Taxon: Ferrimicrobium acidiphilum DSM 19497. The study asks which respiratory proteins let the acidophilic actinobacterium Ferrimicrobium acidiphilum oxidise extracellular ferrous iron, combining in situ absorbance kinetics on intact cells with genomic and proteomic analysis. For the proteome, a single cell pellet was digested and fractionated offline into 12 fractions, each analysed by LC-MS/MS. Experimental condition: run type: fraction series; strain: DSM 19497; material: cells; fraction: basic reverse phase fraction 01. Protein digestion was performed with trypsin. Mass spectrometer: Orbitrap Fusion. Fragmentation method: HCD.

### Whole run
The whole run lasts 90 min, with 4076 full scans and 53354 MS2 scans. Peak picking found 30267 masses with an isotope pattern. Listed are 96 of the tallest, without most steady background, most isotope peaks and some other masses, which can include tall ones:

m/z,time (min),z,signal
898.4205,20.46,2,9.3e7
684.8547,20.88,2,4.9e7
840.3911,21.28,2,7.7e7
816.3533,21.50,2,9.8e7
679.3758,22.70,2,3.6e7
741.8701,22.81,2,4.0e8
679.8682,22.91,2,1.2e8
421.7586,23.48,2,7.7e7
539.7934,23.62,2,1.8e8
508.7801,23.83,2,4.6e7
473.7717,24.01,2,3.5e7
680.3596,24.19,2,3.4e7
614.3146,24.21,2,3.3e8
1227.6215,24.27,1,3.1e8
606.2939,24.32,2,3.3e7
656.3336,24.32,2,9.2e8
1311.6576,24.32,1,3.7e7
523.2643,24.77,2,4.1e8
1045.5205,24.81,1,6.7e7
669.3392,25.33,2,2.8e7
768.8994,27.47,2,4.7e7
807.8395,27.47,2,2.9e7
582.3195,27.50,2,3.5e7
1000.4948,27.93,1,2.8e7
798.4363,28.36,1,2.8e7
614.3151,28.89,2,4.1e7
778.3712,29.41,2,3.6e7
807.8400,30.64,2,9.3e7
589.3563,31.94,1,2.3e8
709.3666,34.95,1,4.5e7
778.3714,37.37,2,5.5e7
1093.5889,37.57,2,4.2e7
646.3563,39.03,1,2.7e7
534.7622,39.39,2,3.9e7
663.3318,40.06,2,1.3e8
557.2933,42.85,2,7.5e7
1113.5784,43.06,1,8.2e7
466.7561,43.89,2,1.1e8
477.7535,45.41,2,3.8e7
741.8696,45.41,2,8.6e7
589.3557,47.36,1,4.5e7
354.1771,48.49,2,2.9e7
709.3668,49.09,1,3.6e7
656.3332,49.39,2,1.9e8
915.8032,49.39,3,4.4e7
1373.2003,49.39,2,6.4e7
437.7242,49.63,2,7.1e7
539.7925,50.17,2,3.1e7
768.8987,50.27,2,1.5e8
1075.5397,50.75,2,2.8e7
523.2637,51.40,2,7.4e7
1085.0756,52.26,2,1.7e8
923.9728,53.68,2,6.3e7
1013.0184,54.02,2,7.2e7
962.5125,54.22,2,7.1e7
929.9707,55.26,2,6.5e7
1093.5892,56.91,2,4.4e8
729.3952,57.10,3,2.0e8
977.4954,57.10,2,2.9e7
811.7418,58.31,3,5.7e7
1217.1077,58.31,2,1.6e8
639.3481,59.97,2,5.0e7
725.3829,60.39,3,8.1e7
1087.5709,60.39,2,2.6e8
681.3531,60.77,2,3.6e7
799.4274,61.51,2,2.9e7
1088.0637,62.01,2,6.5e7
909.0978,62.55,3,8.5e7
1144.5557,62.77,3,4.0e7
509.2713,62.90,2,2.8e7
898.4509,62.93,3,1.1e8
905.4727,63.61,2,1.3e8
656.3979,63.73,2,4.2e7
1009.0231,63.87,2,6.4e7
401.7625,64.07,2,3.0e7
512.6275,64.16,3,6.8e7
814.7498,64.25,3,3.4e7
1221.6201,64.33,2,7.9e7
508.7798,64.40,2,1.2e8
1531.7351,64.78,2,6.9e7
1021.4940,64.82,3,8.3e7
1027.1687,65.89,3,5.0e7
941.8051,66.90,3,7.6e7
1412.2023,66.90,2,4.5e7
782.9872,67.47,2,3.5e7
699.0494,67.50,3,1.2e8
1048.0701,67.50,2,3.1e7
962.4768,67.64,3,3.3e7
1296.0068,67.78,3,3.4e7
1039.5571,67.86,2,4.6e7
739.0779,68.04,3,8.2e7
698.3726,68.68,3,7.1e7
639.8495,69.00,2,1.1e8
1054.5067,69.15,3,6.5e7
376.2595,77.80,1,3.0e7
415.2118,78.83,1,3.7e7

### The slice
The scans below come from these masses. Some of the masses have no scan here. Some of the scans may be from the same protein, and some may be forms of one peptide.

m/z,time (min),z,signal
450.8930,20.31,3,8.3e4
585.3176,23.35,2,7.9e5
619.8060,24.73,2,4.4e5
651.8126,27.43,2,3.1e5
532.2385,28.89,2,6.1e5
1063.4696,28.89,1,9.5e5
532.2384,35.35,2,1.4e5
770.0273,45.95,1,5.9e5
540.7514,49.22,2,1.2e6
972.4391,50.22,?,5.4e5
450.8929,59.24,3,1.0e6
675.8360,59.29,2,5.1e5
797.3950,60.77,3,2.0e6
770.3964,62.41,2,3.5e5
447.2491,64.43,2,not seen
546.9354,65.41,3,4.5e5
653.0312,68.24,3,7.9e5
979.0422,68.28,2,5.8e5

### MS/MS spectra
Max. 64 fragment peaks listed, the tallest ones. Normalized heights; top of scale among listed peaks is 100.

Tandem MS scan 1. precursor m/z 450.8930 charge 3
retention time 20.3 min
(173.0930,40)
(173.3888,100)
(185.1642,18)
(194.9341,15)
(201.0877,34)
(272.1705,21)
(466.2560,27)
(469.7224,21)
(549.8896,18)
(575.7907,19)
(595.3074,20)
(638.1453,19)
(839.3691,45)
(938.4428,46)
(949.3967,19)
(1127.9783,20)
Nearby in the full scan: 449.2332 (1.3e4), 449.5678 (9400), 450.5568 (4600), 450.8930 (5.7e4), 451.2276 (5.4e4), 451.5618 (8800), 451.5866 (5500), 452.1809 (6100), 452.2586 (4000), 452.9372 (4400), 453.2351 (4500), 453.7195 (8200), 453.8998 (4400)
Possible sequences: {"AELVVDEEGHPR": "highly likely"}
Protein: NADH-quinone oxidoreductase subunit I (nqo9, A0A0D8FXH4)
Peak labels:
(173.0930,40) [a2]
(173.3888,100) [none]
(185.1642,18) [none]
(194.9341,15) [none]
(201.0877,34) [b2]
(272.1705,21) [y2]
(466.2560,27) [y4]
(469.7224,21) [y8(2+)]
(549.8896,18) [none]
(575.7907,19) [y10(2+)]
(595.3074,20) [y5]
(638.1453,19) [none]
(839.3691,45) [y7]
(938.4428,46) [y8]
(949.3967,19) [none]
(1127.9783,20) [none]

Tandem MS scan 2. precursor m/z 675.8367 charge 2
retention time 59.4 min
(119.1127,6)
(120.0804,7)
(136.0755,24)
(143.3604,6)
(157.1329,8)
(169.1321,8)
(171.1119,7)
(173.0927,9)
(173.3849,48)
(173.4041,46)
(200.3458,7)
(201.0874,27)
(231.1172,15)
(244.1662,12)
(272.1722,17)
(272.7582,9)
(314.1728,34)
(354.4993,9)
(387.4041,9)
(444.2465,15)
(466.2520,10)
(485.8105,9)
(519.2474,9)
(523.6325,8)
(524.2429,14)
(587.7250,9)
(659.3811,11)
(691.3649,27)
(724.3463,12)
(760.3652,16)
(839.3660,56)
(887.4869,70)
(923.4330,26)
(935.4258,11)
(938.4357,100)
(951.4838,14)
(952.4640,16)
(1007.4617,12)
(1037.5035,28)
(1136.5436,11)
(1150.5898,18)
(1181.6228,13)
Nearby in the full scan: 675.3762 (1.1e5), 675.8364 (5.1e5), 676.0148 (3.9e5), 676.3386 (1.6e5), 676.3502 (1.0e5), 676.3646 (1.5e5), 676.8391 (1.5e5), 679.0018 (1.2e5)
Same neutral mass as scan 1, at another charge, but 39 min later. Recurring here: that scan's b2, y2, y4, y7 and y8.
Possible sequences: {"AELVVDEEGHPR": "almost certain"}
Protein: NADH-quinone oxidoreductase subunit I (nqo9, A0A0D8FXH4)
Peak labels:
(119.1127,6) [none]
(120.0804,7) [none]
(136.0755,24) [none]
(143.3604,6) [none]
(157.1329,8) [none]
(169.1321,8) [none]
(171.1119,7) [none]
(173.0927,9) [a2]
(173.3849,48) [none]
(173.4041,46) [none]
(200.3458,7) [none]
(201.0874,27) [b2]
(231.1172,15) [none]
(244.1662,12) [none]
(272.1722,17) [y2]
(272.7582,9) [none]
(314.1728,34) [b3]
(354.4993,9) [none]
(387.4041,9) [none]
(444.2465,15) [none]
(466.2520,10) [y4]
(485.8105,9) [none]
(519.2474,9) [none]
(523.6325,8) [none]
(524.2429,14) [none]
(587.7250,9) [none]
(659.3811,11) [none]
(691.3649,27) [none]
(724.3463,12) [y6]
(760.3652,16) [none]
(839.3660,56) [y7]
(887.4869,70) [none]
(923.4330,26) [none]
(935.4258,11) [none]
(938.4357,100) [y8]
(951.4838,14) [none]
(952.4640,16) [none]
(1007.4617,12) [none]
(1037.5035,28) [y9]
(1136.5436,11) [none]
(1150.5898,18) [y10]
(1181.6228,13) [none]

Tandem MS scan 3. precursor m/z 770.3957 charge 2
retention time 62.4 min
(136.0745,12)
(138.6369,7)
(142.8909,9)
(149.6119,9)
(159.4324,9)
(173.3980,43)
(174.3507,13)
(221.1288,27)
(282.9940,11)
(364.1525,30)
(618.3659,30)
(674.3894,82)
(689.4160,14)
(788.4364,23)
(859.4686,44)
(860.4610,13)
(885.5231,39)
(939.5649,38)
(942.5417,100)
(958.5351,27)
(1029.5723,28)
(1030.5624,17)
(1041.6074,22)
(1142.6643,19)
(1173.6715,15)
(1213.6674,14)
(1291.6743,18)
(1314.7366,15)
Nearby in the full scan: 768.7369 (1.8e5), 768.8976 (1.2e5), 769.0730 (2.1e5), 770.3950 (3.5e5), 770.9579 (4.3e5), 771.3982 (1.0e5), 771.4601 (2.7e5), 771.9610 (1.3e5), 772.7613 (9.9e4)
Possible sequences: {"TFDFAVANPPFSVK": "almost certain"}
Protein: site-specific DNA-methyltransferase (adenine-specific) (hsdM, A0A0D8FU30)
Peak labels:
(136.0745,12) [none]
(138.6369,7) [none]
(142.8909,9) [none]
(149.6119,9) [none]
(159.4324,9) [none]
(173.3980,43) [none]
(174.3507,13) [none]
(221.1288,27) [a2]
(282.9940,11) [none]
(364.1525,30) [b3]
(618.3659,30) [none]
(674.3894,82) [y6]
(689.4160,14) [none]
(788.4364,23) [y7]
(859.4686,44) [y8]
(860.4610,13) [none]
(885.5231,39) [none]
(939.5649,38) [none]
(942.5417,100) [none]
(958.5351,27) [y9]
(1029.5723,28) [y10]
(1030.5624,17) [none]
(1041.6074,22) [none]
(1142.6643,19) [none]
(1173.6715,15) [none]
(1213.6674,14) [none]
(1291.6743,18) [y12]
(1314.7366,15) [none]

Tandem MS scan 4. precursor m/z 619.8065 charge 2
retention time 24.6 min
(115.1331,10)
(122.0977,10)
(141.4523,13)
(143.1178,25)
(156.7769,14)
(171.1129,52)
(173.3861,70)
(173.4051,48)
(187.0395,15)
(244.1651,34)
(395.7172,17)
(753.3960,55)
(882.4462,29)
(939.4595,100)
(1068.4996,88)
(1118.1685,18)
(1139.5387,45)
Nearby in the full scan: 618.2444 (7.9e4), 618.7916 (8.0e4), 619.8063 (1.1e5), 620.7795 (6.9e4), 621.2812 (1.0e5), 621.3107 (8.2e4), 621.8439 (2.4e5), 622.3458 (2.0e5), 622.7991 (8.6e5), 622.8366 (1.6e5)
Possible sequences: {"VAEGEGAFYAPK": "almost certain"}
Protein: Threonine--tRNA ligase (thrZ, A0A0D8FXE8)
Peak labels:
(115.1331,10) [none]
(122.0977,10) [none]
(141.4523,13) [none]
(143.1178,25) [a2]
(156.7769,14) [none]
(171.1129,52) [b2]
(173.3861,70) [none]
(173.4051,48) [none]
(187.0395,15) [none]
(244.1651,34) [y2]
(395.7172,17) [none]
(753.3960,55) [y7]
(882.4462,29) [y8]
(939.4595,100) [y9]
(1068.4996,88) [y10]
(1118.1685,18) [none]
(1139.5387,45) [y11]

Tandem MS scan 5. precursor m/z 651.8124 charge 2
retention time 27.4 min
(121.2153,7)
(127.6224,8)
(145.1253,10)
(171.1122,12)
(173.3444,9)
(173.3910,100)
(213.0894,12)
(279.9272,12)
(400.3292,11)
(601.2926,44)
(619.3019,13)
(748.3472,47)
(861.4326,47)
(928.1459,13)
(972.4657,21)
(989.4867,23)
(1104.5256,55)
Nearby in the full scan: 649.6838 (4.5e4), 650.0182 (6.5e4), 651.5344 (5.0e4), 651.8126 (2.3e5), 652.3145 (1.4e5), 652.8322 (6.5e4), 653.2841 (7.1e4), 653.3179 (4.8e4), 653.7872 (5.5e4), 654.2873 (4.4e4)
Possible sequences: {"TPDQLEDELSR": "almost certain"}
Protein: Threonine--tRNA ligase (thrZ, A0A0D8FXE8)
Peak labels:
(121.2153,7) [none]
(127.6224,8) [none]
(145.1253,10) [none]
(171.1122,12) [a2]
(173.3444,9) [none]
(173.3910,100) [none]
(213.0894,12) [int. PD]
(279.9272,12) [none]
(400.3292,11) [none]
(601.2926,44) [y10(2+)]
(619.3019,13) [y5]
(748.3472,47) [y6]
(861.4326,47) [y7]
(928.1459,13) [none]
(972.4657,21) [y8-NH3]
(989.4867,23) [y8]
(1104.5256,55) [y9]

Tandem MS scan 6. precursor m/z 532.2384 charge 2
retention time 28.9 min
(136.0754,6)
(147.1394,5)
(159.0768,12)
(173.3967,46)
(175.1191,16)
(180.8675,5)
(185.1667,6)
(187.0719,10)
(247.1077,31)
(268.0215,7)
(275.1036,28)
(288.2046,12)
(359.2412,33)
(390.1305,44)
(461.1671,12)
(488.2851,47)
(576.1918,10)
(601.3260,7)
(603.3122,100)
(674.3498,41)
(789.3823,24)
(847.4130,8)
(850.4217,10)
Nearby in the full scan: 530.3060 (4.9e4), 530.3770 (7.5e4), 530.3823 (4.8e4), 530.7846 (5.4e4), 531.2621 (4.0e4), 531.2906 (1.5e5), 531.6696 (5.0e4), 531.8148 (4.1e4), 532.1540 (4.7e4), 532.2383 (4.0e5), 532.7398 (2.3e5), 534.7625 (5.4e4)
Possible sequences: {"[Gln->pyro-Glu]-QYDADEALR": "almost certain"}
Protein: 1,4-dihydroxy-2-naphthoyl-CoA synthase (menB1, A0A0D8FU93)
Peak labels:
(136.0754,6) [imm. Y]
(147.1394,5) [none]
(159.0768,12) [int. DA-CO]
(173.3967,46) [none]
(175.1191,16) [y1]
(180.8675,5) [none]
(185.1667,6) [none]
(187.0719,10) [int. DA]
(247.1077,31) [a2]
(268.0215,7) [none]
(275.1036,28) [b2]
(288.2046,12) [y2]
(359.2412,33) [y3]
(390.1305,44) [b3]
(461.1671,12) [b4]
(488.2851,47) [y4]
(576.1918,10) [b5]
(601.3260,7) [none]
(603.3122,100) [y5]
(674.3498,41) [y6]
(789.3823,24) [y7]
(847.4130,8) [none]
(850.4217,10) [none]

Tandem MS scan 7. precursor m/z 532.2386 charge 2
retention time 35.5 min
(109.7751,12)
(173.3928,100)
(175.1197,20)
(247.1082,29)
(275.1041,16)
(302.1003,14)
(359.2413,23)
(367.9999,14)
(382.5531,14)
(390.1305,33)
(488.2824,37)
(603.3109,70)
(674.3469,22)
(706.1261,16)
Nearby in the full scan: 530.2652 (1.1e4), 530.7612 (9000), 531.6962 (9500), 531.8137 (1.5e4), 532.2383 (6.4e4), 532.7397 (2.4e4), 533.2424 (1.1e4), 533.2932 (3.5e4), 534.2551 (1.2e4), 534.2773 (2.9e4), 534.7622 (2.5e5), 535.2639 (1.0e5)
The same precursor as scan 6, but 7 min later. Shared peaks include that scan's b2, b3, y1, y3, y4, y5 and y6.
Possible sequences: {"[Gln->pyro-Glu]-QYDADEALR": "almost certain"}
Protein: 1,4-dihydroxy-2-naphthoyl-CoA synthase (menB1, A0A0D8FU93)
Peak labels:
(109.7751,12) [none]
(173.3928,100) [none]
(175.1197,20) [y1]
(247.1082,29) [a2]
(275.1041,16) [b2]
(302.1003,14) [int. DAD]
(359.2413,23) [y3]
(367.9999,14) [none]
(382.5531,14) [none]
(390.1305,33) [b3]
(488.2824,37) [y4]
(603.3109,70) [y5]
(674.3469,22) [y6]
(706.1261,16) [none]

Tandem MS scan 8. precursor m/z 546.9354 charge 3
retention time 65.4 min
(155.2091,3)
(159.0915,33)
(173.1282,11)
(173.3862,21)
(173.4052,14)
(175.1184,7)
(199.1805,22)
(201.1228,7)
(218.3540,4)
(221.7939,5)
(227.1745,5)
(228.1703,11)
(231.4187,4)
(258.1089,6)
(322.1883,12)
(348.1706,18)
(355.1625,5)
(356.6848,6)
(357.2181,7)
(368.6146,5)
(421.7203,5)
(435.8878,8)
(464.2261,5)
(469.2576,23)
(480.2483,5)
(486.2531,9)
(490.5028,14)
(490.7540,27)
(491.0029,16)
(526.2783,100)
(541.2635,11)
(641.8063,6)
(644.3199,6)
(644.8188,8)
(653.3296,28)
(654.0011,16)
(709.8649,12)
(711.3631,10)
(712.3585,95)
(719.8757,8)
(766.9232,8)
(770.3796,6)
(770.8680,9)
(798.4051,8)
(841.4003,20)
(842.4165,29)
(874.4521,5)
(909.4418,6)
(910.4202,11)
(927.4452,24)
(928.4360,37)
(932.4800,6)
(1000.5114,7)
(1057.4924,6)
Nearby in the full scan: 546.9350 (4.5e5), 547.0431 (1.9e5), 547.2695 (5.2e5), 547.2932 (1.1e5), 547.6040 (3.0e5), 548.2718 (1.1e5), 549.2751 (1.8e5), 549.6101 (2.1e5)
Possible sequences: {"VKEPQESEWGFFR": "almost certain"}
Protein: Alanine dehydrogenase 1 (ald, A0A0D8FYF4)
Peak labels:
(155.2091,3) [none]
(159.0915,33) [imm. W]
(173.1282,11) [none]
(173.3862,21) [none]
(173.4052,14) [none]
(175.1184,7) [y1]
(199.1805,22) [none]
(201.1228,7) [none]
(218.3540,4) [none]
(221.7939,5) [none]
(227.1745,5) [none]
(228.1703,11) [b2]
(231.4187,4) [none]
(258.1089,6) [int. QE]
(322.1883,12) [y2]
(348.1706,18) [y5-NH3(2+)]
(355.1625,5) [int. EPQ]
(356.6848,6) [y5(2+)]
(357.2181,7) [b3]
(368.6146,5) [none]
(421.7203,5) [none]
(435.8878,8) [none]
(464.2261,5) [b8(2+)]
(469.2576,23) [y3]
(480.2483,5) [none]
(486.2531,9) [none]
(490.5028,14) [none]
(490.7540,27) [none]
(491.0029,16) [none]
(526.2783,100) [y4]
(541.2635,11) [p-NH3(3+)]
(641.8063,6) [y10(2+)]
(644.3199,6) [none]
(644.8188,8) [none]
(653.3296,28) [none]
(654.0011,16) [none]
(709.8649,12) [none]
(711.3631,10) [b6]
(712.3585,95) [y5]
(719.8757,8) [none]
(766.9232,8) [none]
(770.3796,6) [y12(2+)]
(770.8680,9) [none]
(798.4051,8) [b7]
(841.4003,20) [y6]
(842.4165,29) [none]
(874.4521,5) [none]
(909.4418,6) [b8-H2O]
(910.4202,11) [b8-NH3]
(927.4452,24) [b8]
(928.4360,37) [y7]
(932.4800,6) [none]
(1000.5114,7) [none]
(1057.4924,6) [y8]

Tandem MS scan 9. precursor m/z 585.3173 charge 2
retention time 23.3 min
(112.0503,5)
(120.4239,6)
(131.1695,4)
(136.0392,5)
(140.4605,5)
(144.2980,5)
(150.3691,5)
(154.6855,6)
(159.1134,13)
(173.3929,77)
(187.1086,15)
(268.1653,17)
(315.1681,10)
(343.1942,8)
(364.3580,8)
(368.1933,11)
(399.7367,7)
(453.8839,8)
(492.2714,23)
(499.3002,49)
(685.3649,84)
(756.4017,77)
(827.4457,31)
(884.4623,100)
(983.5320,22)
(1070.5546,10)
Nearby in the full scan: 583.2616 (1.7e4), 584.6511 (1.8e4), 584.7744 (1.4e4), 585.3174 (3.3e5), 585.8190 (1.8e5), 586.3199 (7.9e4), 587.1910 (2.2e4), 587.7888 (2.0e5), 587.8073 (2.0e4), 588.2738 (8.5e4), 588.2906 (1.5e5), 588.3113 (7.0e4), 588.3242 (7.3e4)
Possible sequences: {"VSVGAAGEPLGGR": "almost certain"}
Protein: Threonine--tRNA ligase (thrZ, A0A0D8FXE8)
Peak labels:
(112.0503,5) [none]
(120.4239,6) [none]
(131.1695,4) [none]
(136.0392,5) [none]
(140.4605,5) [none]
(144.2980,5) [none]
(150.3691,5) [none]
(154.6855,6) [none]
(159.1134,13) [a2]
(173.3929,77) [none]
(187.1086,15) [b2]
(268.1653,17) [b3-H2O]
(315.1681,10) [int. SVGA]
(343.1942,8) [none]
(364.3580,8) [none]
(368.1933,11) [none]
(399.7367,7) [none]
(453.8839,8) [none]
(492.2714,23) [y11(2+)]
(499.3002,49) [y5]
(685.3649,84) [y7]
(756.4017,77) [y8]
(827.4457,31) [y9]
(884.4623,100) [y10]
(983.5320,22) [y11]
(1070.5546,10) [y12]

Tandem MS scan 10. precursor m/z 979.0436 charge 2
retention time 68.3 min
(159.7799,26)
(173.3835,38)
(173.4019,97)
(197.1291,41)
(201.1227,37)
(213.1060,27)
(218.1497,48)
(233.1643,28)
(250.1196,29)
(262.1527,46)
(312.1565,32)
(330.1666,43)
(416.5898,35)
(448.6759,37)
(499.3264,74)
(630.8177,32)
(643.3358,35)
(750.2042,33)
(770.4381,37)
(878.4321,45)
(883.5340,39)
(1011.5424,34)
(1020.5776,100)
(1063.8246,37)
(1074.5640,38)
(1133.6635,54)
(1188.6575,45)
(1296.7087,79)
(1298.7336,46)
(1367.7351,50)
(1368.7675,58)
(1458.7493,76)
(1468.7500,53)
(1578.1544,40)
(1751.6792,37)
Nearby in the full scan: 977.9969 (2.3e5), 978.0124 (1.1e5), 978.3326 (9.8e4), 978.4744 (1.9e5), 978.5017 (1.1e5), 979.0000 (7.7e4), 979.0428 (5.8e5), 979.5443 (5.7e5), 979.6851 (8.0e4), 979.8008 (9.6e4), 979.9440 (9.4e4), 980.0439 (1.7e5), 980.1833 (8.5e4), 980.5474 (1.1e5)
Possible sequences: {"DLTLFAYLHLAAEPALAK": "highly likely"}
Protein: Alanine dehydrogenase 1 (ald, A0A0D8FYF4)
Peak labels:
(159.7799,26) [none]
(173.3835,38) [none]
(173.4019,97) [none]
(197.1291,41) [none]
(201.1227,37) [a2]
(213.1060,27) [none]
(218.1497,48) [y2]
(233.1643,28) [none]
(250.1196,29) [none]
(262.1527,46) [none]
(312.1565,32) [b3-H2O]
(330.1666,43) [b3]
(416.5898,35) [none]
(448.6759,37) [none]
(499.3264,74) [y5]
(630.8177,32) [none]
(643.3358,35) [b6-H2O]
(750.2042,33) [none]
(770.4381,37) [y8]
(878.4321,45) [none]
(883.5340,39) [y9]
(1011.5424,34) [none]
(1020.5776,100) [y10]
(1063.8246,37) [none]
(1074.5640,38) [b9]
(1133.6635,54) [y11]
(1188.6575,45) [none]
(1296.7087,79) [y12]
(1298.7336,46) [none]
(1367.7351,50) [none]
(1368.7675,58) [none]
(1458.7493,76) [b13]
(1468.7500,53) [none]
(1578.1544,40) [none]
(1751.6792,37) [none]

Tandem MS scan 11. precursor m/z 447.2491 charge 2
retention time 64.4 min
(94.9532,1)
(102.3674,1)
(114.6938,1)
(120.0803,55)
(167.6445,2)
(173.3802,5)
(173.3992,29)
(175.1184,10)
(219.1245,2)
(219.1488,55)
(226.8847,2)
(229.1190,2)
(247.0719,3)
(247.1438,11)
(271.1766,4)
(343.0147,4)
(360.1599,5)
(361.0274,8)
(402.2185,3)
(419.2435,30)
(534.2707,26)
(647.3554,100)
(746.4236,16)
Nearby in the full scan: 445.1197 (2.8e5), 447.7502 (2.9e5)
Possible sequences: {"FVIDMLR": "almost certain"}
Protein: Threonine--tRNA ligase (thrZ, A0A0D8FXE8)
Peak labels:
(94.9532,1) [none]
(102.3674,1) [none]
(114.6938,1) [none]
(120.0803,55) [imm. F]
(167.6445,2) [none]
(173.3802,5) [none]
(173.3992,29) [none]
(175.1184,10) [y1]
(219.1245,2) [none]
(219.1488,55) [a2]
(226.8847,2) [none]
(229.1190,2) [int. ID]
(247.0719,3) [none]
(247.1438,11) [b2]
(271.1766,4) [y2-NH3]
(343.0147,4) [none]
(360.1599,5) [int. IDM]
(361.0274,8) [none]
(402.2185,3) [y3-NH3]
(419.2435,30) [y3]
(534.2707,26) [y4]
(647.3554,100) [y5]
(746.4236,16) [y6]

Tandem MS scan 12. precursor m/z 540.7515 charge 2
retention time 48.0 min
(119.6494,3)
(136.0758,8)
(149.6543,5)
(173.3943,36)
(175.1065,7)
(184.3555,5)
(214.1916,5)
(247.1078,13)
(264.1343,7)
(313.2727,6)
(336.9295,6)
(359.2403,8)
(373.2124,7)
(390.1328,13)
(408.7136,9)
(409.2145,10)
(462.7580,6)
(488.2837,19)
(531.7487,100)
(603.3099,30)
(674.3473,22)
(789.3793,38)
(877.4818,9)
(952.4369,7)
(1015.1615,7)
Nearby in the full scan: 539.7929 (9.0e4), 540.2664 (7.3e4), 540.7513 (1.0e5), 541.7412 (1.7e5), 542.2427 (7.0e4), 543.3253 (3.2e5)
Against scan 7, the neutral mass is about 17.03 Da heavier. The peaks in common include that scan's y3, y4, y5 and y6.
Possible sequences: {"QYDADEALR": "almost certain"}
Protein: 1,4-dihydroxy-2-naphthoyl-CoA synthase (menB1, A0A0D8FU93)
Peak labels:
(119.6494,3) [none]
(136.0758,8) [imm. Y]
(149.6543,5) [none]
(173.3943,36) [none]
(175.1065,7) [none]
(184.3555,5) [none]
(214.1916,5) [none]
(247.1078,13) [none]
(264.1343,7) [a2]
(313.2727,6) [none]
(336.9295,6) [none]
(359.2403,8) [y3]
(373.2124,7) [none]
(390.1328,13) [b3-NH3]
(408.7136,9) [none]
(409.2145,10) [none]
(462.7580,6) [none]
(488.2837,19) [y4]
(531.7487,100) [p-H2O(2+)]
(603.3099,30) [y5]
(674.3473,22) [y6]
(789.3793,38) [y7]
(877.4818,9) [none]
(952.4369,7) [y8]
(1015.1615,7) [none]

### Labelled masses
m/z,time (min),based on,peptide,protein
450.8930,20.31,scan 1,AELVVDEEGHPR,nqo9
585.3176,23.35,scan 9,VSVGAAGEPLGGR,thrZ
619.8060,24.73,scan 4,VAEGEGAFYAPK,thrZ
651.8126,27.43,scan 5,TPDQLEDELSR,thrZ
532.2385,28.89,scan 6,[Gln->pyro-Glu]-QYDADEALR,menB1
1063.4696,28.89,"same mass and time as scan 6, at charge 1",[Gln->pyro-Glu]-QYDADEALR,menB1
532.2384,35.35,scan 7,[Gln->pyro-Glu]-QYDADEALR,menB1
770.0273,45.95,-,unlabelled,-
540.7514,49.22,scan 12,QYDADEALR,menB1
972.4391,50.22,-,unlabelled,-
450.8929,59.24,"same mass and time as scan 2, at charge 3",AELVVDEEGHPR,nqo9
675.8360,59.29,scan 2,AELVVDEEGHPR,nqo9
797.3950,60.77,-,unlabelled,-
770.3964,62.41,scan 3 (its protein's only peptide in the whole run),TFDFAVANPPFSVK,hsdM (rests on one peptide)
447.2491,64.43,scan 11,FVIDMLR,thrZ
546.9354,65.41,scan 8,VKEPQESEWGFFR,ald
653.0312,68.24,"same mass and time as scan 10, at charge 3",DLTLFAYLHLAAEPALAK,ald
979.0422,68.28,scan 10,DLTLFAYLHLAAEPALAK,ald

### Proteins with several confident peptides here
- Scans 4, 5, 9 and 11: 4 peptides of Threonine--tRNA ligase (thrZ, A0A0D8FXE8). These scans cover residues 390-400, 404-410, 455-466 and 570-582 of its 643 residues.
- Scans 8 and 10: 2 peptides of Alanine dehydrogenase 1 (ald, A0A0D8FYF4). These scans cover residues 75-87 and 89-106 of its 351 residues.